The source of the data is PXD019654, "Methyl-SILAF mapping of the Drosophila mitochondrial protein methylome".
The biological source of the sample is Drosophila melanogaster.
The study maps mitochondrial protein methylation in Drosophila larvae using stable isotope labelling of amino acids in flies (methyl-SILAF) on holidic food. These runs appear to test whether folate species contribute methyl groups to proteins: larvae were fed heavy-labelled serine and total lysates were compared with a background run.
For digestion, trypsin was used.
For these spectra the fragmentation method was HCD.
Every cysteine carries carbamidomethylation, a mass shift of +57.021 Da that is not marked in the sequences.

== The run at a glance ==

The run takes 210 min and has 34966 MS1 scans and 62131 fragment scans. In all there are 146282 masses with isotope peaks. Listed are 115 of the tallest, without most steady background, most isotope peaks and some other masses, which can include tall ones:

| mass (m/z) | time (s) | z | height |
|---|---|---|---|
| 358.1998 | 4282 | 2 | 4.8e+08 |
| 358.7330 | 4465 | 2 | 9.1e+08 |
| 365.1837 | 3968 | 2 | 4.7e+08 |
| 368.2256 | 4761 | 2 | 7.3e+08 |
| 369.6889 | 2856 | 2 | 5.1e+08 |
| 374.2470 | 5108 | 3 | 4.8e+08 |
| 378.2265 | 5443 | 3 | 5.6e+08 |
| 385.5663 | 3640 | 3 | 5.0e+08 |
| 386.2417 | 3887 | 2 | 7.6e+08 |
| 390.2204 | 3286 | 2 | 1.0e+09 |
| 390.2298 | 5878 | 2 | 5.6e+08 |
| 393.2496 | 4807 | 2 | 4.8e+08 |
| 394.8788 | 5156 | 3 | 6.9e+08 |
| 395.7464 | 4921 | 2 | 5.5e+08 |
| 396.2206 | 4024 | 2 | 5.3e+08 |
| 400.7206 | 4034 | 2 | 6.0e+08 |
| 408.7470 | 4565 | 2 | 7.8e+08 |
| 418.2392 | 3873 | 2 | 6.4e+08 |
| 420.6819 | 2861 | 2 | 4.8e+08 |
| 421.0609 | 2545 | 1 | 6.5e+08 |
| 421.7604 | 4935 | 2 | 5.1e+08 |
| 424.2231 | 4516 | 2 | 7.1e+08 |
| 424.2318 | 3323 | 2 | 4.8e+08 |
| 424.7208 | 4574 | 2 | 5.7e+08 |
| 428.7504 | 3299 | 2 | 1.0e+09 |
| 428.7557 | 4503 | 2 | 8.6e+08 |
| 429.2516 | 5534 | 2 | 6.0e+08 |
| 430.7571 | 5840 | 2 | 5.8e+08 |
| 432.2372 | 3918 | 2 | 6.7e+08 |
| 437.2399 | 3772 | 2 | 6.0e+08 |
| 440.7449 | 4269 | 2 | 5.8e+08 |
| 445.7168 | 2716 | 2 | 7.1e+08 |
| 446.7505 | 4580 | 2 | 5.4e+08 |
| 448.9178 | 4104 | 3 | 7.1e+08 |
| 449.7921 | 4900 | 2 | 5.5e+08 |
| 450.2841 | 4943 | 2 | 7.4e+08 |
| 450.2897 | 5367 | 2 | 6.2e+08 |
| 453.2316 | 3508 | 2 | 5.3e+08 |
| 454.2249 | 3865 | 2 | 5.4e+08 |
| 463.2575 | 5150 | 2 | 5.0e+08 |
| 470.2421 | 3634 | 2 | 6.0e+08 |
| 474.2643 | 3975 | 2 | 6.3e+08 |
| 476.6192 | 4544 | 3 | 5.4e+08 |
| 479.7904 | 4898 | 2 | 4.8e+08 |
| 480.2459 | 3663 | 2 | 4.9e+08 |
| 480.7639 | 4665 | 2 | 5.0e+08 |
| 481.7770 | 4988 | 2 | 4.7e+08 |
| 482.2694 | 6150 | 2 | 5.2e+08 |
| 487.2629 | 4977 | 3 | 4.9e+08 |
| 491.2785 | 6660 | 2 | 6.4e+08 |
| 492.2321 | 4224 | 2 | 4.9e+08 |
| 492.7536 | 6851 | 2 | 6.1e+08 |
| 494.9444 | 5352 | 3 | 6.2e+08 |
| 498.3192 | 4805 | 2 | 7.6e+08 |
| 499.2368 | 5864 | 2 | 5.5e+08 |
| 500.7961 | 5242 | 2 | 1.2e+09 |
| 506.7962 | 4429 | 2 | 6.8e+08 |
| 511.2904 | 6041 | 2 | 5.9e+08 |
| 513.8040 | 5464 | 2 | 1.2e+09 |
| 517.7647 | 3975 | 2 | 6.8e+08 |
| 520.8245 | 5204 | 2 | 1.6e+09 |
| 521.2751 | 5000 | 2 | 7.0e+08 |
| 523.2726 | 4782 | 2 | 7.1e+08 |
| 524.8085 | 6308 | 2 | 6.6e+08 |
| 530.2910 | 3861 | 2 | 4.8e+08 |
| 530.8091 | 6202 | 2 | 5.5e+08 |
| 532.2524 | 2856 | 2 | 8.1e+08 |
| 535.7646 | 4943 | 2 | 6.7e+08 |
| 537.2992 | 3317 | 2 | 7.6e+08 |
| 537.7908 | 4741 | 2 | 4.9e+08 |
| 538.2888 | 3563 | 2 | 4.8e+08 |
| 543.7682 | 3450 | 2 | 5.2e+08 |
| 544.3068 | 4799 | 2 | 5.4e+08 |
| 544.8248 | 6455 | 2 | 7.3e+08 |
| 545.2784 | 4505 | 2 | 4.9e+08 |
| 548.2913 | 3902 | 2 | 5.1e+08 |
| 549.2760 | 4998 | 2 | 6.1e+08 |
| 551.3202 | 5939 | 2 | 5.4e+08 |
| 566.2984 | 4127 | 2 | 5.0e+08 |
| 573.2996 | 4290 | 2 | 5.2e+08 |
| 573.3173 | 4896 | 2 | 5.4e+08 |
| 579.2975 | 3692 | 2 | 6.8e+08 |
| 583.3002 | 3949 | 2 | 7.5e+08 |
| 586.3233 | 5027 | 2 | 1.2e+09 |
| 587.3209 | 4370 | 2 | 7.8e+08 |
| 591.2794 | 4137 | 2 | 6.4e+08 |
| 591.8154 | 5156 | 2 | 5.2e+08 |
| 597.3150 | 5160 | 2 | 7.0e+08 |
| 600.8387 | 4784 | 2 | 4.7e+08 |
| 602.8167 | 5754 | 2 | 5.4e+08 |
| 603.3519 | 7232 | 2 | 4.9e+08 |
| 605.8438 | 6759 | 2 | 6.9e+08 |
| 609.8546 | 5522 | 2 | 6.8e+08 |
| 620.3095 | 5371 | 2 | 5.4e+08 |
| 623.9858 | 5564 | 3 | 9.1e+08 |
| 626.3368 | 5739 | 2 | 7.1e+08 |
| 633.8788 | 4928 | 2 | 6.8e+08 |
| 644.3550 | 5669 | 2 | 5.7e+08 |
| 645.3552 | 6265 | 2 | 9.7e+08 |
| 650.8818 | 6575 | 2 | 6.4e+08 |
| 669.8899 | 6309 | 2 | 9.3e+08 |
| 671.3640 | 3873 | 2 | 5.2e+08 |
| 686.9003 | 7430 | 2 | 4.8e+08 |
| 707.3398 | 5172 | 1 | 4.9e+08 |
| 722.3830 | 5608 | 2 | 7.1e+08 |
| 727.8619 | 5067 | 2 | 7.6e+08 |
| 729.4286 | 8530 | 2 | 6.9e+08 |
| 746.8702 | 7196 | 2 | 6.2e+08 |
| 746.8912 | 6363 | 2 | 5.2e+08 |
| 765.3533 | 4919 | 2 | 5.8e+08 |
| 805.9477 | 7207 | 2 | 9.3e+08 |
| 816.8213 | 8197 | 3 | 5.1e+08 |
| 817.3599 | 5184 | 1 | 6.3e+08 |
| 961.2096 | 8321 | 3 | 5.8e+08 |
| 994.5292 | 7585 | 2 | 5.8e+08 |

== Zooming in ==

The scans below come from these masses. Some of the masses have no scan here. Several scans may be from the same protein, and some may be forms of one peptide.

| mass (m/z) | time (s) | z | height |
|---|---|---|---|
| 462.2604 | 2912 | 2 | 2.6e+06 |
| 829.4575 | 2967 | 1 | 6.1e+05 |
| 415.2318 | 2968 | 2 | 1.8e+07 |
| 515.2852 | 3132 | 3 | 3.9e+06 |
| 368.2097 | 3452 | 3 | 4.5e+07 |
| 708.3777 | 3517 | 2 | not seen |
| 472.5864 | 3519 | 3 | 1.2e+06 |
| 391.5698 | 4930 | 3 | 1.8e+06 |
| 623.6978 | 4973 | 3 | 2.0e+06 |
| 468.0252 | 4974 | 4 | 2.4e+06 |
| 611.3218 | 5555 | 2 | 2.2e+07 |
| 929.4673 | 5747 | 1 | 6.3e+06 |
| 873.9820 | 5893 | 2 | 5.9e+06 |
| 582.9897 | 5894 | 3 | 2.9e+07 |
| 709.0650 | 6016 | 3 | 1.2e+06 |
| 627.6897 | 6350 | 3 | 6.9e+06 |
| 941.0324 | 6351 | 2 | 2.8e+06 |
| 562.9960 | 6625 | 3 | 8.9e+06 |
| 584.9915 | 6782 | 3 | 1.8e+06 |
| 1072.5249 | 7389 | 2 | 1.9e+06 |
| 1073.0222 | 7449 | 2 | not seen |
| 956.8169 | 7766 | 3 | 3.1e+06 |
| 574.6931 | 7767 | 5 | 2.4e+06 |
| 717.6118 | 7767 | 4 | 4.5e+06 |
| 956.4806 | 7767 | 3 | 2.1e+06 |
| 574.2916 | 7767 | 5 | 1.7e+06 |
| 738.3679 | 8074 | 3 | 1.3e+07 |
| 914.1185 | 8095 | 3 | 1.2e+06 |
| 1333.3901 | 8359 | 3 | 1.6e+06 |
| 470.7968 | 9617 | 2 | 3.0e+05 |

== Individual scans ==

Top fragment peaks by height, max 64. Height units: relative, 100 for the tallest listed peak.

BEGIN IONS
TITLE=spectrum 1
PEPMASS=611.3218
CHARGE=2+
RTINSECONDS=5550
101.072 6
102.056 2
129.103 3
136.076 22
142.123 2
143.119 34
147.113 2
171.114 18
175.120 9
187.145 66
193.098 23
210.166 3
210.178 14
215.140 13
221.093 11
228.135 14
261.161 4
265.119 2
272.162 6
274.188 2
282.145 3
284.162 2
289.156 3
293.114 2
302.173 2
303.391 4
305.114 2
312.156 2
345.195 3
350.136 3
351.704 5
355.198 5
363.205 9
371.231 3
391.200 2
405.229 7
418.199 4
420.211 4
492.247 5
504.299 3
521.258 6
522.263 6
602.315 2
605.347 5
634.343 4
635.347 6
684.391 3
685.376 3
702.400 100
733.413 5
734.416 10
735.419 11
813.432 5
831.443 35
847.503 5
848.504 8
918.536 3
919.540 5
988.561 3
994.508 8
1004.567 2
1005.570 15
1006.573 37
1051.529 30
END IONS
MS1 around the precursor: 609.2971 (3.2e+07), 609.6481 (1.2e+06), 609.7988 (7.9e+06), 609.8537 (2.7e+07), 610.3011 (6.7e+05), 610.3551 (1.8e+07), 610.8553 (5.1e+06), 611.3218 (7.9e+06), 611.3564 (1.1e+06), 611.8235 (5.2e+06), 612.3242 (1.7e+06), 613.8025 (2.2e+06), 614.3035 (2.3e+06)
Leading candidate: GLGYEPTVMVR
P(correct): 99%
Source protein: Thioredoxin reductase 1, mitochondrial (Trxr1, P91938) (or a close relative)
Ions assigned:
- imm E, 102.056
- imm Y, 136.076
- a2, 143.119
- b2, 171.114
- y1, 175.120
- int(GY-CO), 193.098
- int(GY), 221.093
- b3, 228.135
- int(YE-CO), 265.119
- y2, 274.188
- int(YE), 293.114
- int(GYE), 350.136
- y6++, 351.704
- a4, 363.205
- b4, 391.200
- y3, 405.229
- y4, 504.299
- p-H2O++, 602.315
- y5, 605.347
- y6-H2O, 684.391
- y6-NH3, 685.376
- y6, 702.400
- y7-H2O, 813.432
- y7, 831.443
- y8, 994.508
- y9, 1051.529
Probable co-eluting peptide: TISAIVLTGSEK (2+, m/z 609.85): y1 147.113, b2 215.140, b3 302.173, y4 420.211, y5 521.258, y6 634.343, y7 733.413, y10 1004.567

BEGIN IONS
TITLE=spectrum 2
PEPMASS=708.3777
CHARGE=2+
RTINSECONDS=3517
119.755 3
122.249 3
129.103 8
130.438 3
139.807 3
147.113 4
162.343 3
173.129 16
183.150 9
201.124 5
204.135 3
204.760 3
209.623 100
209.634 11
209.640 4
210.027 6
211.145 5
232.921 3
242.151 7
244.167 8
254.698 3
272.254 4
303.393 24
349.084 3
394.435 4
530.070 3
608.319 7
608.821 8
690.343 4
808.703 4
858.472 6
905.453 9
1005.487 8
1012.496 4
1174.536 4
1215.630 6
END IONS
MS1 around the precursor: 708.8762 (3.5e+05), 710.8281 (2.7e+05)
Leading candidate: TVPLSVEKQDDGK
P(correct): 90%
Source protein: Thioredoxin reductase 1, mitochondrial (Trxr1, P91938)
Ions assigned:
- y1-H2O, 129.103
- y1, 147.113
- a2, 173.129
- b2, 201.124
- y2, 204.135
- y11++, 608.319
- y11++ M+1, 608.821
- y6, 690.343
- y9, 1005.487
- y11, 1215.630

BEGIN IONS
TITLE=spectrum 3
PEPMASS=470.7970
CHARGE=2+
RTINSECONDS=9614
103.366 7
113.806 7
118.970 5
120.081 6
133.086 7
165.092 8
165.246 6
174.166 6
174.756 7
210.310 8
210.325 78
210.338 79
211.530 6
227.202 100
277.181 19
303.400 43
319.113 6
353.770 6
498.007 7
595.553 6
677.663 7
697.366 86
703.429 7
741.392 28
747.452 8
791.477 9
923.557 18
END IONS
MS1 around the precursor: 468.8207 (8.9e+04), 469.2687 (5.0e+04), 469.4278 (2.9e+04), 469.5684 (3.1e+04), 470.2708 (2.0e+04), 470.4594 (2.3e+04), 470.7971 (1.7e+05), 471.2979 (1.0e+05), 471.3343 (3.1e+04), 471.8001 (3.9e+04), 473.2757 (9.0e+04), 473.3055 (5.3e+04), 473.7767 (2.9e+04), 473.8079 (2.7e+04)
Leading candidate: unknown

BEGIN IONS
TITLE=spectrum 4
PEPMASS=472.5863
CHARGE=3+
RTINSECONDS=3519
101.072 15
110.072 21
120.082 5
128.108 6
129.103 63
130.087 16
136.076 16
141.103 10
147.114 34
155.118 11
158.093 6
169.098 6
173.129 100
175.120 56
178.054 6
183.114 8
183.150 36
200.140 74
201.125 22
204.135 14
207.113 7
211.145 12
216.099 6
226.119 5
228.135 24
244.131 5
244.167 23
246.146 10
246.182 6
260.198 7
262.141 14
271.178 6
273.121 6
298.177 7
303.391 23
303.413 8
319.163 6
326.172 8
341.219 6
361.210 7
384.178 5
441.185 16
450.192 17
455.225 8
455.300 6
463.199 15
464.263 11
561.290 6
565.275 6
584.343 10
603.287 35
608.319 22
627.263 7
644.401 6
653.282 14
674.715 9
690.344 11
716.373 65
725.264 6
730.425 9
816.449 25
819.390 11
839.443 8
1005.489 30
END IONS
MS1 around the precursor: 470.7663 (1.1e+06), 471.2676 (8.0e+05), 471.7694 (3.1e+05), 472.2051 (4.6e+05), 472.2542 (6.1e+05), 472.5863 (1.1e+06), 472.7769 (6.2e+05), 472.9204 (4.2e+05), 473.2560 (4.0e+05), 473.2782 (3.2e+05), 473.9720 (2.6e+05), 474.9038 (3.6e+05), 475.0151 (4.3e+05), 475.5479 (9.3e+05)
Same neutral mass as scan 2, in a different charge state and at about the same time. Shared peaks include that scan's b2, y1, y2, y6, y9 and y11++.
Leading candidate: TVPLSVEKQDDGK
P(correct): 99%
Source protein: Thioredoxin reductase 1, mitochondrial (Trxr1, P91938)
Ions assigned:
- imm Q, 101.072
- y1-H2O, 129.103
- y1-NH3, 130.087
- y1, 147.114
- a2, 173.129
- b2-H2O, 183.114
- b2, 201.125
- y2, 204.135
- b3, 298.177
- y3, 319.163
- y11++, 608.319
- y6, 690.344
- y7, 819.390
- y9, 1005.489

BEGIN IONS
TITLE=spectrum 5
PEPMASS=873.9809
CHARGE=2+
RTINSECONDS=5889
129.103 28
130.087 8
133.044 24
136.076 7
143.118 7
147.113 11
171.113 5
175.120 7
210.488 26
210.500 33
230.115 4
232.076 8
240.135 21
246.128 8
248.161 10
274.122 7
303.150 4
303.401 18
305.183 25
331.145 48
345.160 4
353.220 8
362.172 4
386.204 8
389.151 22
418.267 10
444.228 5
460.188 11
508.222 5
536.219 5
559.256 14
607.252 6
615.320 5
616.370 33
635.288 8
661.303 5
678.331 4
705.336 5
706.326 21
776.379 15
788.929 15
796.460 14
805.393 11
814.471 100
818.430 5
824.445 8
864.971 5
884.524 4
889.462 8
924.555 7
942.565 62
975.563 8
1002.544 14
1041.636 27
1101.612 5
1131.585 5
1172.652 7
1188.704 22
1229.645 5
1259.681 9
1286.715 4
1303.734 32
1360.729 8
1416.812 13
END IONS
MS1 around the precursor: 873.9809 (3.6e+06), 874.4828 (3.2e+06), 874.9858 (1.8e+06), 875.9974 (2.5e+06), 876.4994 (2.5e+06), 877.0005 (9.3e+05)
Leading candidate: VACLDFVKPTPTLGTK
P(correct): 99%
Source protein: Thioredoxin reductase 1, mitochondrial (Trxr1, P91938)
Ions assigned:
- y1-H2O, 129.103
- y1-NH3, 130.087
- imm C(cam), 133.044
- a2, 143.118
- y1, 147.113
- b2, 171.113
- int(AC), 232.076
- int(CL-CO), 246.128
- y2, 248.161
- int(CL), 274.122
- a3, 303.150
- y3, 305.183
- b3, 331.145
- int(ACL), 345.160
- int(DFV), 362.172
- int(CLD), 389.151
- y4, 418.267
- b4, 444.228
- int(ACLD), 460.188
- int(CLDF), 536.219
- b5, 559.256
- y6, 616.370
- a6, 678.331
- b6, 706.326
- y14++, 788.929
- y8-H2O, 796.460
- b7, 805.393
- y8, 814.471
- y15++, 824.445
- p-H2O++, 864.971
- y9-H2O, 924.555
- y9, 942.565
- y10, 1041.636
- b10, 1131.585
- y11, 1188.704
- y12-NH3, 1286.715
- y12, 1303.734
- y13, 1416.812

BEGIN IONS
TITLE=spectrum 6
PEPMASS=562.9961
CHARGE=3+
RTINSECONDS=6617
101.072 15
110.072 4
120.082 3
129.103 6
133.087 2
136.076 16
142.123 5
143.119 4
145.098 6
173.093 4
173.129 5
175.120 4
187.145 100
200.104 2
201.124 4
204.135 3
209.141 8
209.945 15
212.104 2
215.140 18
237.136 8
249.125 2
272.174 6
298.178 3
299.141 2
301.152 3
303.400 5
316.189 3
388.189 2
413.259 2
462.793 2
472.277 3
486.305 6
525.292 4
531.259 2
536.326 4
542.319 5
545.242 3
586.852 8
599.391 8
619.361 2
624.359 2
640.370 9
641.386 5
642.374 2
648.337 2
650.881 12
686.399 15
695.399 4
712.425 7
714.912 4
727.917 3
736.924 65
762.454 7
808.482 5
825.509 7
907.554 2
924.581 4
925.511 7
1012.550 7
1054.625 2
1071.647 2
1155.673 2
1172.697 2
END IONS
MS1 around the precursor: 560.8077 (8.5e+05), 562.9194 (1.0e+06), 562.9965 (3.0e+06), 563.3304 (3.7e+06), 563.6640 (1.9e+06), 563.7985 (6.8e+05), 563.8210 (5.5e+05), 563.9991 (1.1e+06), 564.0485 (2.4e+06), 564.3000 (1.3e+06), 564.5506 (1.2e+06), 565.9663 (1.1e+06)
Leading candidate: TITAQTFVIAVGGRPR
P(correct): 99%
Source protein: Thioredoxin reductase 1, mitochondrial (Trxr1, P91938)
Ions assigned:
- imm Q, 101.072
- imm F, 120.082
- int(TA-CO), 145.098
- int(TA), 173.093
- y1, 175.120
- a2, 187.145
- int(AQ), 200.104
- b2, 215.140
- int(TF), 249.125
- y2, 272.174
- b3-H2O, 298.178
- int(TAQ), 301.152
- b3, 316.189
- y8++, 413.259
- y9++, 462.793
- y5-NH3, 525.292
- y10++, 536.326
- y5, 542.319
- y11++, 586.852
- y6-NH3, 624.359
- y6, 641.386
- y12-NH3++, 642.374
- y12++, 650.881
- y13++, 686.399
- y7-NH3, 695.399
- y7, 712.425
- y14-H2O++, 727.917
- y14++, 736.924
- y8-NH3, 808.482
- y8, 825.509
- y9-NH3, 907.554
- y9, 924.581
- y10-NH3, 1054.625
- y10, 1071.647
- y11-NH3, 1155.673
- y11, 1172.697

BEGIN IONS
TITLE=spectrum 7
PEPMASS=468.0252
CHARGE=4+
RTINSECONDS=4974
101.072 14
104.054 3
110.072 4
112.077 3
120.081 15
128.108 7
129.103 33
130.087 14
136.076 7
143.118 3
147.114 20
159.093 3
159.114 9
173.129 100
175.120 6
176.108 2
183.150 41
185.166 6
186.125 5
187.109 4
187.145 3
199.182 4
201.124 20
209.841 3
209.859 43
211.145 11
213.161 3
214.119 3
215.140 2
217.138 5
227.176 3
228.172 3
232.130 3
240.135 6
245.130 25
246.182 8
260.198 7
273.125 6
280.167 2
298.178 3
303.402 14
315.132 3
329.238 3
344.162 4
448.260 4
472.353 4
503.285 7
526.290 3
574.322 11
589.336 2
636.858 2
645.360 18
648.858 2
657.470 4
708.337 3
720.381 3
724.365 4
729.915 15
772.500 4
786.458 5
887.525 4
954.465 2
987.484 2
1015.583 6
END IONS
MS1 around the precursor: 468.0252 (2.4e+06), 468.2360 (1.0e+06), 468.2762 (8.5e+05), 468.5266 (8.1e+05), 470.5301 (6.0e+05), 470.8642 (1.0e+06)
Against scan 2, the neutral mass is about 453.33 Da heavier. Recurring here: scan 2's b2 and y1. Moved by the same mass: that scan's y2 to 657.470 (y6 here).
Leading candidate: TVPLSVEKQDDGKLLVK
P(correct): 99%
Source protein: Thioredoxin reductase 1, mitochondrial (Trxr1, P91938)
Ions assigned:
- imm Q, 101.072
- y1-H2O, 129.103
- y1-NH3, 130.087
- y1, 147.114
- a2, 173.129
- b2, 201.124
- y2-H2O, 228.172
- y2, 246.182
- b3-H2O, 280.167
- b3, 298.178
- y6++, 329.238
- y4, 472.353
- int(PLSVE), 526.290
- y6, 657.470
- y13++, 729.915
- y7, 772.500
- y14++, 786.458
- y8, 887.525
- y9, 1015.583

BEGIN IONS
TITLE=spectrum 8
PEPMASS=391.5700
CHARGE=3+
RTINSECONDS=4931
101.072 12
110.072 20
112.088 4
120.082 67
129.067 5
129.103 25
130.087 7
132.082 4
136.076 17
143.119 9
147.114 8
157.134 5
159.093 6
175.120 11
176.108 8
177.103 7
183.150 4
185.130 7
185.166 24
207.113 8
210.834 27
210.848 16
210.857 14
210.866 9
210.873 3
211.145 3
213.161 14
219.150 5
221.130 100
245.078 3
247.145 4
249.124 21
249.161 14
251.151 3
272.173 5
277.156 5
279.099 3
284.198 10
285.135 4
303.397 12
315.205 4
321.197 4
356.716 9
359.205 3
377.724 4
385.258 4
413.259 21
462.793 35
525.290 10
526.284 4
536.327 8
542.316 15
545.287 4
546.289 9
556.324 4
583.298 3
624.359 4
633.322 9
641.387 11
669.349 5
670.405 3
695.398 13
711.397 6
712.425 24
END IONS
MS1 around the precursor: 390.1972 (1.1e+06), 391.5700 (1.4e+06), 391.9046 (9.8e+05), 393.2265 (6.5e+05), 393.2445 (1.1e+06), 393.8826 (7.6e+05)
Compared with scan 6, this peptide measures about 514.28 Da lighter. Shared peaks include scan 6's y1, y2, y5, y6, y7, y8++, y9++ and y10++.
Leading candidate: TFVIAVGGRPR
P(correct): 99%
Source protein: Thioredoxin reductase 1, mitochondrial (Trxr1, P91938)
Ions assigned:
- imm R-NH3, 112.088
- imm F, 120.082
- int(IA-CO), 157.134
- y1, 175.120
- int(IA), 185.130
- int(VI-CO), 185.166
- int(VI), 213.161
- int(FV-CO), 219.150
- a2, 221.130
- int(FV), 247.145
- b2, 249.124
- y2, 272.173
- int(VIA), 284.198
- y6++, 321.197
- y7++, 356.716
- y8++, 413.259
- y9++, 462.793
- y5-NH3, 525.290
- y10++, 536.327
- y5, 542.316
- y6-NH3, 624.359
- y6, 641.387
- y7-NH3, 695.398
- y7, 712.425

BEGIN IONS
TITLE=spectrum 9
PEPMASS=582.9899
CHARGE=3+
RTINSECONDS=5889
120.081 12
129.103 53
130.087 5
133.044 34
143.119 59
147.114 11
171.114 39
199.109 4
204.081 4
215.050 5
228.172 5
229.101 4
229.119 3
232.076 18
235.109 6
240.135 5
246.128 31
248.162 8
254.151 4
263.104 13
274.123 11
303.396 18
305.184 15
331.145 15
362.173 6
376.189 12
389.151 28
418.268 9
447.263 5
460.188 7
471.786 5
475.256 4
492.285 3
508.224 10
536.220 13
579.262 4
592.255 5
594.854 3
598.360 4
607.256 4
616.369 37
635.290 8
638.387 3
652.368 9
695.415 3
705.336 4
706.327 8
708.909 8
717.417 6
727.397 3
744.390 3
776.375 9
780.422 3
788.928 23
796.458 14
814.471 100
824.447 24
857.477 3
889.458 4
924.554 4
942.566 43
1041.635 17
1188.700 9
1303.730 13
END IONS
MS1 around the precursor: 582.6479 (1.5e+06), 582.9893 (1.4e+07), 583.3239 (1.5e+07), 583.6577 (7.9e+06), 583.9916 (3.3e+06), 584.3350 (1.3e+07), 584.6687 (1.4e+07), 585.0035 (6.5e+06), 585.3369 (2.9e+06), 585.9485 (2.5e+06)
Same neutral mass as scan 5, at another charge and at about the same time. Shared peaks include scan 5's y6, y8, y9, y10, y11, y12, y14++ and y15++.
Leading candidate: VACLDFVKPTPTLGTK
P(correct): 99%
Source protein: Thioredoxin reductase 1, mitochondrial (Trxr1, P91938)
Ions assigned:
- imm F, 120.081
- y1-H2O, 129.103
- y1-NH3, 130.087
- imm C(cam), 133.044
- a2, 143.119
- y1, 147.114
- b2, 171.114
- int(PT), 199.109
- int(AC-CO), 204.081
- int(VK), 228.172
- int(LD), 229.119
- int(AC), 232.076
- int(DF-CO), 235.109
- int(CL-CO), 246.128
- y2, 248.162
- int(DF), 263.104
- int(CL), 274.123
- y3, 305.184
- b3, 331.145
- int(DFV), 362.173
- int(LDF), 376.189
- int(CLD), 389.151
- y4, 418.268
- int(ACLD), 460.188
- y9++, 471.786
- int(LDFV), 475.256
- int(CLDF), 536.220
- y11++, 594.854
- y6-H2O, 598.360
- y6, 616.369
- y12++, 652.368
- b6, 706.327
- y13++, 708.909
- y7, 717.417
- y14++, 788.928
- y8-H2O, 796.458
- y8, 814.471
- y15++, 824.447
- y9-H2O, 924.554
- y9, 942.566
- y10, 1041.635
- y11, 1188.700
- y12, 1303.730

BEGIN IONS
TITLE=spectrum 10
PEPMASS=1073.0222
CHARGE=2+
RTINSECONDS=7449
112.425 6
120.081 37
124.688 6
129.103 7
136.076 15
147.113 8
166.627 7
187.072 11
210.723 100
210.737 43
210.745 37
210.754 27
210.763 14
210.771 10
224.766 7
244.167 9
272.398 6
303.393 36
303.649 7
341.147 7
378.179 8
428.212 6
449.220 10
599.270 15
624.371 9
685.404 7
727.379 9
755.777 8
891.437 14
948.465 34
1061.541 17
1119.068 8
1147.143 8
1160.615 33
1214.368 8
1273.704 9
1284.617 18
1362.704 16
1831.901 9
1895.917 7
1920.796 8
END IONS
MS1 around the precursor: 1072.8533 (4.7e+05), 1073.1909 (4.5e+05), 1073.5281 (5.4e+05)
Leading candidate: GGSYDYDLIVIGGGSAGLACAK selected as M+1
P(correct): 90%
Source protein: Thioredoxin reductase 1, mitochondrial (Trxr1, P91938)
Ions assigned:
- y1-H2O, 129.103
- imm Y, 136.076
- y1, 147.113
- y3, 378.179
- y4, 449.220
- y10, 891.437
- y11, 948.465
- y12, 1061.541
- y13, 1160.615
- y14, 1273.704

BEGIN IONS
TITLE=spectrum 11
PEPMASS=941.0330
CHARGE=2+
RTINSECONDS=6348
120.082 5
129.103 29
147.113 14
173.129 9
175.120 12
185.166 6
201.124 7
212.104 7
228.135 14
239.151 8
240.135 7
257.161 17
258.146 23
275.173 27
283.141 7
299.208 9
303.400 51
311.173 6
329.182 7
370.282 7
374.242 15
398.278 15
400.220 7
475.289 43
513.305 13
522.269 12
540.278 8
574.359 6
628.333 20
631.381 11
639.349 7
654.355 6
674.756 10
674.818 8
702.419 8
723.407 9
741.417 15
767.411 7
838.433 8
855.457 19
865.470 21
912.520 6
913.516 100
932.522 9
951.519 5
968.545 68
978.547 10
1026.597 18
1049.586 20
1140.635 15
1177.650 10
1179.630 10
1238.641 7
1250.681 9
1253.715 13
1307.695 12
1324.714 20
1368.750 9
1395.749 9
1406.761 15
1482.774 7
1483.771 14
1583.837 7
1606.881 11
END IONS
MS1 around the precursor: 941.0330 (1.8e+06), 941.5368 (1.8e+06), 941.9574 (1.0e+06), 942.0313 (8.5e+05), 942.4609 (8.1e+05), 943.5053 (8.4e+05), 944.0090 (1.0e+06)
Leading candidate: KGLVDDLNLPNAGVTVQK
P(correct): 99%
Source protein: Thioredoxin reductase 1, mitochondrial (Trxr1, P91938)
Ions assigned:
- y1-H2O, 129.103
- y1, 147.113
- int(VT-CO), 173.129
- int(VT), 201.124
- int(PN), 212.104
- int(LN), 228.135
- y2-H2O, 257.161
- y2-NH3, 258.146
- y2, 275.173
- int(PNA), 283.141
- b3, 299.208
- int(TVQ-H2O), 311.173
- int(TVQ), 329.182
- a4, 370.282
- y3, 374.242
- b4, 398.278
- y4, 475.289
- b5, 513.305
- int(PNAGVT), 540.278
- y5, 574.359
- b6, 628.333
- y6, 631.381
- b13++, 654.355
- y7, 702.419
- b7-H2O, 723.407
- b7, 741.417
- b8-NH3, 838.433
- b8, 855.457
- y9, 913.516
- p-NH3++, 932.522
- b9-NH3, 951.519
- b9, 968.545
- y10, 1026.597
- y11, 1140.635
- b11, 1179.630
- b12, 1250.681
- y12, 1253.715
- b13, 1307.695
- y13, 1368.750
- b14, 1406.761
- y14, 1483.771
- b16, 1606.881

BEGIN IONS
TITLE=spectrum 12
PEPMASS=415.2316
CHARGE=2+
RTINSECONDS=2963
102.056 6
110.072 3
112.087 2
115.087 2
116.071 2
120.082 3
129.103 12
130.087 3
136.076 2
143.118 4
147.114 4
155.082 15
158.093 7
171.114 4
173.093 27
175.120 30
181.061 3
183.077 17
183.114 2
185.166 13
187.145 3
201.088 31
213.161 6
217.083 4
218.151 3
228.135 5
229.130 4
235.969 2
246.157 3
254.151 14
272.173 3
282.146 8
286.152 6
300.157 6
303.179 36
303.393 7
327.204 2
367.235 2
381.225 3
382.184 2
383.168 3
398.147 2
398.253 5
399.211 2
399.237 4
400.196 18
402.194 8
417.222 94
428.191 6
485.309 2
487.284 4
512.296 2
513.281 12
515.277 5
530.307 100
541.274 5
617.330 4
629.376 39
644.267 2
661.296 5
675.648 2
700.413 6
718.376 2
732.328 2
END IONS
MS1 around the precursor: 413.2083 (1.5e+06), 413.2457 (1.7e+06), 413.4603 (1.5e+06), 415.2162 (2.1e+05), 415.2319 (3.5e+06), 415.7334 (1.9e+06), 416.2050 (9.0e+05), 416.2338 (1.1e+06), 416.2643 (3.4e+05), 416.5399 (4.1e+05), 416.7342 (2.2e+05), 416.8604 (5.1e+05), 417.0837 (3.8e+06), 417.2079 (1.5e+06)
Leading candidate: EAVLNGAR
P(correct): 99%
Source protein: Thioredoxin reductase 1, mitochondrial (Trxr1, P91938)
Ions assigned:
- a1, 102.056
- imm R-NH3, 112.087
- int(AV-CO), 143.118
- y1-NH3, 158.093
- int(AV), 171.114
- a2, 173.093
- y1, 175.120
- b2-H2O, 183.077
- int(VL-CO), 185.166
- b2, 201.088
- int(VL), 213.161
- int(LN), 228.135
- y2-NH3, 229.130
- y2, 246.157
- b3-H2O, 282.146
- y3-NH3, 286.152
- b3, 300.157
- y3, 303.179
- int(VLN), 327.204
- y4-H2O, 399.211
- y4-NH3, 400.196
- y4, 417.222
- y5-NH3, 513.281
- y5, 530.307
- y6, 629.376
- y7, 700.413

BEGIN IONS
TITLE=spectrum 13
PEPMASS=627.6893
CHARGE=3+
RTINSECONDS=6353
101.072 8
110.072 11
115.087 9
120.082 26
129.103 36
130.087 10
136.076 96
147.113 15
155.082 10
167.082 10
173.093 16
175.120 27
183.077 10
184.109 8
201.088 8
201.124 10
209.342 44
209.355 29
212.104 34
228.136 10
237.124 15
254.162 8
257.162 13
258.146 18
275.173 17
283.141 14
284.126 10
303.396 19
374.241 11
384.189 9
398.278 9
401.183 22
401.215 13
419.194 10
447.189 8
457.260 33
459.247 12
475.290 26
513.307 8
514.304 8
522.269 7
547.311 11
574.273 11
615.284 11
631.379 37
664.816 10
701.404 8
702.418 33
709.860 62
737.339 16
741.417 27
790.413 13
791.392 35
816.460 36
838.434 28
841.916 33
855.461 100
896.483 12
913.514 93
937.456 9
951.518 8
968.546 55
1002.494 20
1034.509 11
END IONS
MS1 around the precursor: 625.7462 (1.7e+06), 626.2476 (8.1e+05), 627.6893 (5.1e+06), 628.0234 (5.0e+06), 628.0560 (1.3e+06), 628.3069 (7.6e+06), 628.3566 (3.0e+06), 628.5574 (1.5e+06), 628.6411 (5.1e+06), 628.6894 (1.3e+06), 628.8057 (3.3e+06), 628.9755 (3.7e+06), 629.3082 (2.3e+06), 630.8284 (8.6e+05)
The same neutral mass as scan 11, in a different charge state and at about the same time. The peaks in common include that scan's b9, y1, y2, y3, y4, y6, y7 and y9.
Leading candidate: KGLVDDLNLPNAGVTVQK
P(correct): 99%
Source protein: Thioredoxin reductase 1, mitochondrial (Trxr1, P91938)
Ions assigned:
- imm Q, 101.072
- y1-H2O, 129.103
- y1-NH3, 130.087
- y1, 147.113
- int(PN-CO), 184.109
- int(VT), 201.124
- int(PN), 212.104
- int(LN), 228.136
- y2-H2O, 257.162
- y2-NH3, 258.146
- y2, 275.173
- int(PNA), 283.141
- y3, 374.241
- b4, 398.278
- y9++, 457.260
- y4, 475.290
- b5, 513.307
- y6, 631.379
- y7, 702.418
- b7, 741.417
- y8, 816.460
- b8-NH3, 838.434
- b8, 855.461
- y9-NH3, 896.483
- y9, 913.514
- b9-NH3, 951.518
- b9, 968.546
Probable co-eluting peptide: EATYYPRPDEFLPER (3+, m/z 628.31): y1 175.120, b2 201.088, y3 401.215, y4 514.304, y6 790.413, y8 1002.494

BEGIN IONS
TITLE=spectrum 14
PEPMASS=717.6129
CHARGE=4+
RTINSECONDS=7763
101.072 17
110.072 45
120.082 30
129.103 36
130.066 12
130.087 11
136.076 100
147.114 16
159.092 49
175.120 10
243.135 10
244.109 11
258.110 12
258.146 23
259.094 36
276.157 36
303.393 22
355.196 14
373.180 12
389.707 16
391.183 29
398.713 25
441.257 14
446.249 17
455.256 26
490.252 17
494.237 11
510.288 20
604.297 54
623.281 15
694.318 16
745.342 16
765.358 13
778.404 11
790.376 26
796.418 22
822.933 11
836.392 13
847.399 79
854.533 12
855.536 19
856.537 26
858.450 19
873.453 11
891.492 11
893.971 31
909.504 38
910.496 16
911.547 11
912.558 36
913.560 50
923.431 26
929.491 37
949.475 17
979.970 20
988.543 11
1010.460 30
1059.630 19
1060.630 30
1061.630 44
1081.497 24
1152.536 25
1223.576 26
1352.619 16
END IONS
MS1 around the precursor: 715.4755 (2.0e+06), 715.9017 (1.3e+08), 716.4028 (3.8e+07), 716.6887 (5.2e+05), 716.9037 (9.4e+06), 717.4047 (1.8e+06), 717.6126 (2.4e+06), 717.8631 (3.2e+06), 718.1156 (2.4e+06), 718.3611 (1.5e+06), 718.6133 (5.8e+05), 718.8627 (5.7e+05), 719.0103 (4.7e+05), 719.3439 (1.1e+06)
Leading candidate: KLMHQASLLGEAVHEAAAYGWNVDEK
P(correct): 99%
Source protein: Thioredoxin reductase 1, mitochondrial (Trxr1, P91938)
Ions assigned:
- imm Q, 101.072
- imm H, 110.072
- y1-H2O, 129.103
- y1-NH3, 130.087
- imm Y, 136.076
- y1, 147.114
- imm W, 159.092
- int(GW), 244.109
- int(GEA), 258.110
- y2-H2O, 258.146
- y2, 276.157
- b6++, 355.196
- b7-H2O++, 389.707
- y3, 391.183
- b7++, 398.713
- b8-H2O++, 446.249
- b8++, 455.256
- y4, 490.252
- b4, 510.288
- y5, 604.297
- y13++, 745.342
- b7-H2O, 778.404
- y6, 790.376
- b7, 796.418
- b15++, 822.933
- y7, 847.399
- b16++, 858.450
- b8-H2O, 891.492
- b17++, 893.971
- b8, 909.504
- y17++, 923.431
- b18++, 929.491
- y18++, 979.970
- y8, 1010.460
- y9, 1081.497
- y10, 1152.536
- y11, 1223.576
- y12, 1352.619

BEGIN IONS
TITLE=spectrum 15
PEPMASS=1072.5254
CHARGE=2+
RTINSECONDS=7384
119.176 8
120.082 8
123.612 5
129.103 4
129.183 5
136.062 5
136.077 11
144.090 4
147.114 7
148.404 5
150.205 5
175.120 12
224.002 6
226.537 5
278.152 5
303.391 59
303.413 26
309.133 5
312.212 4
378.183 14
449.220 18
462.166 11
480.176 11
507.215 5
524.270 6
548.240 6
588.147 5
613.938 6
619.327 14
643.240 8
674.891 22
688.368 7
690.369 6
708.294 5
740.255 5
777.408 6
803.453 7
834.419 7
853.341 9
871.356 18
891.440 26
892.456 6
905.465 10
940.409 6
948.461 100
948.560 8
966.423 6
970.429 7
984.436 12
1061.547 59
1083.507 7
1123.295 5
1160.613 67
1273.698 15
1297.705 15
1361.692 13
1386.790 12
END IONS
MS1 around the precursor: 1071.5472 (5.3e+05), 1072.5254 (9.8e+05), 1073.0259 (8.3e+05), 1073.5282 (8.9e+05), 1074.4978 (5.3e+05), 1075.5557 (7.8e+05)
Leading candidate: GGSYDYDLIVIGGGSAGLACAK
P(correct): 99%
Source protein: Thioredoxin reductase 1, mitochondrial (Trxr1, P91938)
Ions assigned:
- y1-H2O, 129.103
- imm Y, 136.077
- y1, 147.114
- y3, 378.183
- y4, 449.220
- b5-H2O, 462.166
- b5, 480.176
- int(DYDL), 507.215
- y6, 619.327
- b6, 643.240
- y7, 690.369
- b7-H2O, 740.255
- y9, 834.419
- b8-H2O, 853.341
- b8, 871.356
- y10, 891.440
- y11, 948.461
- b9-H2O, 966.423
- b9, 984.436
- y12, 1061.547
- b10, 1083.507
- y13, 1160.613
- y14, 1273.698
- y15, 1386.790

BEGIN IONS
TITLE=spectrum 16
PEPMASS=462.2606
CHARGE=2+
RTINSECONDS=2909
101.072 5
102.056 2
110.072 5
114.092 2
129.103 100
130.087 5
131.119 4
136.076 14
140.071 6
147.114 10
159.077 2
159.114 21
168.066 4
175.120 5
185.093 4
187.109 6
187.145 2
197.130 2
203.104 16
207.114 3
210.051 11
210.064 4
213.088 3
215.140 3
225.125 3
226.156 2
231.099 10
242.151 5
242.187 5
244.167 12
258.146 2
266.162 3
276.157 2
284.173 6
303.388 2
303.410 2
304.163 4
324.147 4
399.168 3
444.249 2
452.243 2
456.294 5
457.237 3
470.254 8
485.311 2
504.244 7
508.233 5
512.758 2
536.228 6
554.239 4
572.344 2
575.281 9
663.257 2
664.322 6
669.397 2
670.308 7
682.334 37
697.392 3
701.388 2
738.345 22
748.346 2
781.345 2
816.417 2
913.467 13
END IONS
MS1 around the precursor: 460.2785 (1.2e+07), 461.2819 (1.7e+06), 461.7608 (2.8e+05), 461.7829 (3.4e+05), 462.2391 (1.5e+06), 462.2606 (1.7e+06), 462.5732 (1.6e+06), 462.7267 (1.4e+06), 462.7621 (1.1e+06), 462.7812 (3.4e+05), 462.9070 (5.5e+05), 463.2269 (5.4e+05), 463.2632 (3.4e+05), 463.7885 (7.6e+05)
Leading candidate: IKPDWHK
P(correct): 95%
Source protein: Thioredoxin reductase 1, mitochondrial (Trxr1, P91938)
Ions assigned:
- imm H, 110.072
- y1-H2O, 129.103
- y1-NH3, 130.087
- y1, 147.114
- b2, 242.187
- y2-H2O, 266.162
- y2, 284.173
- y3-H2O, 452.243
- y3, 470.254
- y5-H2O, 664.322
- y5, 682.334
Probable co-eluting peptide: TEIQPDEKAEPK (3+, m/z 462.24): b2 231.099, y2 244.167, y4 444.249, y5 572.344, y6 701.388, y7 816.417, y8 913.467

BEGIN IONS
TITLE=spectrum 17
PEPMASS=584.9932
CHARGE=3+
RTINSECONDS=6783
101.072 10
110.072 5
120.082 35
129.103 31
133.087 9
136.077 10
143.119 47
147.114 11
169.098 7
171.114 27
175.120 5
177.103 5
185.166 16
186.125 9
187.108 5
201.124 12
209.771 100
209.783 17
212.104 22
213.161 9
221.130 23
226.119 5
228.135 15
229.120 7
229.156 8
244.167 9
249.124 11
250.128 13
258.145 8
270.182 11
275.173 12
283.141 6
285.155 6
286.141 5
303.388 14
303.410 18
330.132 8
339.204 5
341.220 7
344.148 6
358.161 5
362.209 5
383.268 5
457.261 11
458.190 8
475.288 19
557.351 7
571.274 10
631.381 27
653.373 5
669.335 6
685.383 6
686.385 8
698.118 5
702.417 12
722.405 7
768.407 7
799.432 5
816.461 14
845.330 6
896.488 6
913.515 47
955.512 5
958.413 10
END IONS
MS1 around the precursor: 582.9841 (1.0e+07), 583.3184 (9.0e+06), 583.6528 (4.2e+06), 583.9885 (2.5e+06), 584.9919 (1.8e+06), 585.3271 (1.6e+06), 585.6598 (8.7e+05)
Against scan 13, the neutral mass is about 128.09 Da lighter. The peaks in common include scan 13's y1, y2, y4, y6, y7, y8, y9 and y9++. Shifted by that mass: that scan's b4 to 270.182 (b3 here).
Leading candidate: GLVDDLNLPNAGVTVQK
P(correct): 99%
Source protein: Thioredoxin reductase 1, mitochondrial (Trxr1, P91938)
Ions assigned:
- imm Q, 101.072
- y1-H2O, 129.103
- a2, 143.119
- y1, 147.114
- b2, 171.114
- int(AGV), 228.135
- y2-NH3, 258.145
- b3, 270.182
- y2, 275.173
- int(PNA), 283.141
- int(VDD), 330.132
- int(LNL), 341.220
- int(DDL), 344.148
- y9++, 457.261
- int(DDLN), 458.190
- y4, 475.288
- y6, 631.381
- y7, 702.417
- y8-NH3, 799.432
- y8, 816.461
- y9-NH3, 896.488
- y9, 913.515

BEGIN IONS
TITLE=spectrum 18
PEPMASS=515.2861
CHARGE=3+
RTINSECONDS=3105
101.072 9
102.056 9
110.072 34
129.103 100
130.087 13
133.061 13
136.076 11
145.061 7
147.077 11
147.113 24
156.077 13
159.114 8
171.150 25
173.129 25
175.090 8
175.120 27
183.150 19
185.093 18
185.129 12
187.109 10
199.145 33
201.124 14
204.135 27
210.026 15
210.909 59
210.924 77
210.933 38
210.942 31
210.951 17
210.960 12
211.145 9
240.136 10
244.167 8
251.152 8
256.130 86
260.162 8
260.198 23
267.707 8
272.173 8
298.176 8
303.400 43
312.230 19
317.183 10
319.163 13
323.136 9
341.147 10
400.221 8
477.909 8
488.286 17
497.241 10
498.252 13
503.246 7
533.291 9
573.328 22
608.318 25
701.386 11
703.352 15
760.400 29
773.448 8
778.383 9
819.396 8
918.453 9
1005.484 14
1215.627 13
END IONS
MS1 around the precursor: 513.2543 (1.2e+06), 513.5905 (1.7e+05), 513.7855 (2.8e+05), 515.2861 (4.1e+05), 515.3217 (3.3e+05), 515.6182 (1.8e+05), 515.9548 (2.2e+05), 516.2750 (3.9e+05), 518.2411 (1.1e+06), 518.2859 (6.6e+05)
Against scan 2, this peptide measures about 128.10 Da heavier. The peaks in common include that scan's y1, y2, y9, y11 and y11++.
Leading candidate: KTVPLSVEKQDDGK
P(correct): 90%
Source protein: Thioredoxin reductase 1, mitochondrial (Trxr1, P91938)
Ions assigned:
- imm Q, 101.072
- imm E, 102.056
- y1-H2O, 129.103
- y1-NH3, 130.087
- y1, 147.113
- y2-NH3, 187.109
- y2, 204.135
- y3, 319.163
- y9++, 503.246
- y11++, 608.318
- y7, 819.396
- y8, 918.453
- y9, 1005.484
- y11, 1215.627

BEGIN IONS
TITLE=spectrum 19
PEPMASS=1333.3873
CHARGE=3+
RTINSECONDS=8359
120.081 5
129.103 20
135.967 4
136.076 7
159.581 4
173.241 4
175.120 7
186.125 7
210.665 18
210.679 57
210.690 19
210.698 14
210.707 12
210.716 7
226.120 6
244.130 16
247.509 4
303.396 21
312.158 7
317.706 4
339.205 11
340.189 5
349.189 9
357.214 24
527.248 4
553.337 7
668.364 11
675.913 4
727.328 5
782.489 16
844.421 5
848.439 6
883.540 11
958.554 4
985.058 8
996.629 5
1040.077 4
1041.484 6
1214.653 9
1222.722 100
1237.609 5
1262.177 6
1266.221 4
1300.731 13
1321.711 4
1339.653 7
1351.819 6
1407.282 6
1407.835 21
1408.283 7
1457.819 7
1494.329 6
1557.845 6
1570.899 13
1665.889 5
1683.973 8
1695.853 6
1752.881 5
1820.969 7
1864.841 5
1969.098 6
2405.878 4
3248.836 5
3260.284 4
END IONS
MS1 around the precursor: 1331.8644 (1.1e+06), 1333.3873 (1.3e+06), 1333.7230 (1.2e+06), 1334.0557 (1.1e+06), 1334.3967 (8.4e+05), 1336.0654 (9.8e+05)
Leading candidate: DKIPVDSQEATNVANIYAVGDIIYGKPELTPVAVLAGR selected as M+1
P(correct): 99%
Source protein: Thioredoxin reductase 1, mitochondrial (Trxr1, P91938)
Ions assigned:
- imm Y, 136.076
- y1, 175.120
- int(GK), 186.125
- b2-H2O, 226.120
- b2, 244.130
- int(PVD), 312.158
- b3-H2O, 339.205
- b3-NH3, 340.189
- int(YGK), 349.189
- b3, 357.214
- int(PVDSQ), 527.248
- b5, 553.337
- b6, 668.364
- y13++, 675.913
- y8, 782.489
- b16++, 848.439
- y9, 883.540
- y19++, 985.058
- y10, 996.629
- y12, 1222.722
- y25++, 1300.731
- y27++, 1407.282
- y14, 1407.835
- y28++, 1457.819
- y30++, 1557.845
- y15, 1570.899
- y16, 1683.973
- b16, 1695.853
- y35++, 1820.969
- y19, 1969.098

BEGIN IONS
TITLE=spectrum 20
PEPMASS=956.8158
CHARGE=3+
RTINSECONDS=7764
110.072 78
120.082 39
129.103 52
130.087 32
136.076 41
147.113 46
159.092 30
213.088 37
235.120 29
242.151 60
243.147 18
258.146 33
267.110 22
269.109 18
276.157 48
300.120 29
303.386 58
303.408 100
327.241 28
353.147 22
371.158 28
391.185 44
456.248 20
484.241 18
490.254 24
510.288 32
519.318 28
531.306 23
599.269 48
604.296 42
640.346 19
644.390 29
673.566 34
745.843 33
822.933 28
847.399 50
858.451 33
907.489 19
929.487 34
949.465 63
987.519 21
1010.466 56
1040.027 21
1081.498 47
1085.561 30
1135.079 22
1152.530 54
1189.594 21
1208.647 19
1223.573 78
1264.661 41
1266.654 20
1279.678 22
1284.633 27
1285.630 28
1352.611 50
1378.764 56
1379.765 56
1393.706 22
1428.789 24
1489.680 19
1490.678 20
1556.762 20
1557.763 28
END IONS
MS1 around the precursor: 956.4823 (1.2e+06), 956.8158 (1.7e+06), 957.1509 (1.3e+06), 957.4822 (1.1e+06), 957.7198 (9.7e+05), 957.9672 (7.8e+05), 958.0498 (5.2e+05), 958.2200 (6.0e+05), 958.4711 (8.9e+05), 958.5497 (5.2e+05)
Leading candidate: KLMHQASLLGEAVHEAAAYGWNVDEK selected as M+1
P(correct): 99%
Source protein: Thioredoxin reductase 1, mitochondrial (Trxr1, P91938)
Ions assigned:
- imm H, 110.072
- y1-H2O, 129.103
- y1-NH3, 130.087
- imm Y, 136.076
- y1, 147.113
- imm W, 159.092
- y2-H2O, 258.146
- int(HE), 267.110
- int(MH), 269.109
- y2, 276.157
- y3, 391.185
- y4, 490.254
- b4, 510.288
- b10-H2O++, 531.306
- y5, 604.296
- b12++, 640.346
- b15++, 822.933
- y7, 847.399
- b16++, 858.451
- b18++, 929.487
- y8, 1010.466
- y9, 1081.498
- y10, 1152.530
- b22++, 1189.594
- b11, 1208.647
- y11, 1223.573
- b12, 1279.678
- y12, 1352.611
- b13, 1378.764
- b13 M+1, 1379.765
- y13, 1489.680
- y13 M+1, 1490.678

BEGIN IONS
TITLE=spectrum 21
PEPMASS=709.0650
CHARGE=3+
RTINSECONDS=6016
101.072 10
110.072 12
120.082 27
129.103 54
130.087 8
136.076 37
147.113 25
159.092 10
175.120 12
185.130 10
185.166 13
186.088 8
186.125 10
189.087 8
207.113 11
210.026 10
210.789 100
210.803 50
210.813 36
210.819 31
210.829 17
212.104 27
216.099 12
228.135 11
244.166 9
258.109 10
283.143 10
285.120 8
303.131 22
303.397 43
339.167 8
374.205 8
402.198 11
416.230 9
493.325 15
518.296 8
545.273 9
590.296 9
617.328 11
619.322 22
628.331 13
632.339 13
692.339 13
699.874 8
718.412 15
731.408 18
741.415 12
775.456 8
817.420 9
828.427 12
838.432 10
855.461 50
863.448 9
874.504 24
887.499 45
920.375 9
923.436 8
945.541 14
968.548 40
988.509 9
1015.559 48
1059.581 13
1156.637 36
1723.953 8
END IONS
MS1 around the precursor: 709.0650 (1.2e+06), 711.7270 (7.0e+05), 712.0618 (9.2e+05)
Leading candidate: KGLVDDLNLPNAGVTVQKDK selected as M+1
P(correct): 99%
Source protein: Thioredoxin reductase 1, mitochondrial (Trxr1, P91938)
Ions assigned:
- imm Q, 101.072
- y1-H2O, 129.103
- y1-NH3, 130.087
- y1, 147.113
- b2, 186.125
- int(AGV), 228.135
- int(PNA), 283.143
- y4, 518.296
- b12-NH3++, 617.328
- b6, 628.331
- y6, 718.412
- b7, 741.415
- b8-NH3, 838.432
- b8, 855.461
- y8, 874.504
- y9, 945.541
- b9, 968.548
- y10, 1059.581
- y11, 1156.637

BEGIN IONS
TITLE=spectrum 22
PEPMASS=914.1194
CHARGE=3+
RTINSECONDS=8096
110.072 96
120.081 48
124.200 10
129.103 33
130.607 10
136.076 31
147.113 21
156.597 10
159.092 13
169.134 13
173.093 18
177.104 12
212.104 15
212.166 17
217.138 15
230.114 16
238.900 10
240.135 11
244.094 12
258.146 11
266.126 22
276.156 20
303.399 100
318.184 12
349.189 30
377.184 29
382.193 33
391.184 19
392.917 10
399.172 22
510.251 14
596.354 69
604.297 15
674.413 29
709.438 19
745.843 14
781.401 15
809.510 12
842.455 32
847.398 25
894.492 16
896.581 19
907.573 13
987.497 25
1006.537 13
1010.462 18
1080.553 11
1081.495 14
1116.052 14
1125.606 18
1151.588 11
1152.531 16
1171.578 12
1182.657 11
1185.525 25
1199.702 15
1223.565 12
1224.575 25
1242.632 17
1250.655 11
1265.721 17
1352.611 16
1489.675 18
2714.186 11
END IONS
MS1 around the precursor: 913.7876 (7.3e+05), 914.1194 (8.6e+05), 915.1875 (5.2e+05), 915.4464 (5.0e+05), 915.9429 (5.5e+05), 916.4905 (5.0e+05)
Leading candidate: LMHQASLLGEAVHEAAAYGWNVDEK selected as M+1
P(correct): 99%
Source protein: Thioredoxin reductase 1, mitochondrial (Trxr1, P91938)
Ions assigned:
- imm H, 110.072
- y1-H2O, 129.103
- imm Y, 136.076
- y1, 147.113
- imm W, 159.092
- a2, 217.138
- y2-H2O, 258.146
- y2, 276.156
- int(AAAY), 377.184
- b3, 382.193
- y3, 391.184
- b4, 510.251
- y5, 604.297
- b7, 781.401
- y7, 847.398
- b8, 894.492
- y8, 1010.462
- b10, 1080.553
- y9, 1081.495
- b11, 1151.588
- y10, 1152.531
- y11, 1223.565
- y11 M+1, 1224.575
- b12, 1250.655
- y12, 1352.611
- y13, 1489.675

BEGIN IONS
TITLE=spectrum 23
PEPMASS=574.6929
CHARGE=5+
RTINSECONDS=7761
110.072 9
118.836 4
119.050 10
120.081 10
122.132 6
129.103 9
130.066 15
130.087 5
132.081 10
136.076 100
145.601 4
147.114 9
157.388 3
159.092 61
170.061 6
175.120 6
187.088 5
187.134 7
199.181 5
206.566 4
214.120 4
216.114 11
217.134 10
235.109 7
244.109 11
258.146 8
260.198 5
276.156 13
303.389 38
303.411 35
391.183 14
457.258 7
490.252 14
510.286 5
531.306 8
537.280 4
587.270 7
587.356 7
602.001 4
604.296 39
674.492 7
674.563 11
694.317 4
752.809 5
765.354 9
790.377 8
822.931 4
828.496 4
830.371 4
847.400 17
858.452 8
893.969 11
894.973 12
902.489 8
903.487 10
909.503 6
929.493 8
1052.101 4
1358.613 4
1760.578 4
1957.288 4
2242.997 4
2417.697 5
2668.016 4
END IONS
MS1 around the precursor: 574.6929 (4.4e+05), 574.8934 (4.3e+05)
Leading candidate: KLMHQASLLGEAVHEAAAYGWNVDEK selected as M+2
P(correct): 99%
Source protein: Thioredoxin reductase 1, mitochondrial (Trxr1, P91938)
Ions assigned:
- imm H, 110.072
- y1-H2O, 129.103
- y1-NH3, 130.087
- imm Y, 136.076
- y1, 147.114
- imm W, 159.092
- y3-H2O++, 187.088
- int(NV), 214.120
- int(GW-CO), 216.114
- int(AY), 235.109
- int(GW), 244.109
- y2-H2O, 258.146
- y2, 276.156
- y3, 391.183
- y4, 490.252
- b4, 510.286
- b10-H2O++, 531.306
- y5-NH3, 587.270
- y5, 604.296
- y6, 790.377
- b15++, 822.931
- y7-NH3, 830.371
- y7, 847.400
- b16++, 858.452
- b17++, 893.969
- b8, 909.503
- b18++, 929.493

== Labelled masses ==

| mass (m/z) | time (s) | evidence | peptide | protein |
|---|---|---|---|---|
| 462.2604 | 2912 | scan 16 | IKPDWHK | Trxr1 |
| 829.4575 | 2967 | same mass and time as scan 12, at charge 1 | EAVLNGAR | Trxr1 |
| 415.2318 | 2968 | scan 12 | EAVLNGAR | Trxr1 |
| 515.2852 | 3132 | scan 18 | KTVPLSVEKQDDGK | Trxr1 |
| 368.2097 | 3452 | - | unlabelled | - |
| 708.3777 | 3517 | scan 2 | TVPLSVEKQDDGK | Trxr1 |
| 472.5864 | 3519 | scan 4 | TVPLSVEKQDDGK | Trxr1 |
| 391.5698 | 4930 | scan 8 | TFVIAVGGRPR | Trxr1 |
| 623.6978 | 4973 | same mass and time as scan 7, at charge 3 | TVPLSVEKQDDGKLLVK | Trxr1 |
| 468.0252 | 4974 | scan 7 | TVPLSVEKQDDGKLLVK | Trxr1 |
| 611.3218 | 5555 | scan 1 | GLGYEPTVMVR | Trxr1 (or a close relative) |
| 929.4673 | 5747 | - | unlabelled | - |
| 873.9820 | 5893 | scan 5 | VACLDFVKPTPTLGTK | Trxr1 |
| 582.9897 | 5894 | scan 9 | VACLDFVKPTPTLGTK | Trxr1 |
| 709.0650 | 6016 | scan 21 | KGLVDDLNLPNAGVTVQKDK selected as M+1 | Trxr1 |
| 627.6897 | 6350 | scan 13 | KGLVDDLNLPNAGVTVQK | Trxr1 |
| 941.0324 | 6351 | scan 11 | KGLVDDLNLPNAGVTVQK | Trxr1 |
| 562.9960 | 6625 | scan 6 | TITAQTFVIAVGGRPR | Trxr1 |
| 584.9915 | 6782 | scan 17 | GLVDDLNLPNAGVTVQK | Trxr1 |
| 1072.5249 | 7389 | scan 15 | GGSYDYDLIVIGGGSAGLACAK | Trxr1 |
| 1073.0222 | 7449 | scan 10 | GGSYDYDLIVIGGGSAGLACAK selected as M+1 | Trxr1 |
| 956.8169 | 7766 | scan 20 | KLMHQASLLGEAVHEAAAYGWNVDEK selected as M+1 | Trxr1 |
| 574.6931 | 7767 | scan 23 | KLMHQASLLGEAVHEAAAYGWNVDEK selected as M+2 | Trxr1 |
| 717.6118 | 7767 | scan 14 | KLMHQASLLGEAVHEAAAYGWNVDEK | Trxr1 |
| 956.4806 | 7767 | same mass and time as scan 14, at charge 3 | KLMHQASLLGEAVHEAAAYGWNVDEK | Trxr1 |
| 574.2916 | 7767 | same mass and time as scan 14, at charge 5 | KLMHQASLLGEAVHEAAAYGWNVDEK | Trxr1 |
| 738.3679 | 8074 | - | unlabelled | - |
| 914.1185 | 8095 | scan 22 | LMHQASLLGEAVHEAAAYGWNVDEK selected as M+1 | Trxr1 |
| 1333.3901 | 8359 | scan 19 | DKIPVDSQEATNVANIYAVGDIIYGKPELTPVAVLAGR selected as M+1 | Trxr1 |
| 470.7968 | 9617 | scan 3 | unlabelled | - |

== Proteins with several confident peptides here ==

- Scans 1, 2, 4, 5, 6, 7, 8, 9, 10, 11, 12, 13, 14, 15, 16, 17, 18, 19, 20, 21, 22 and 23: 16 peptides of Thioredoxin reductase 1, mitochondrial (Trxr1, P91938). These scans cover residues 110-155, 171-203, 253-268, 313-323, 352-369 and 393-448 of its 596 residues. 1 of the peptides could also come from a close relative.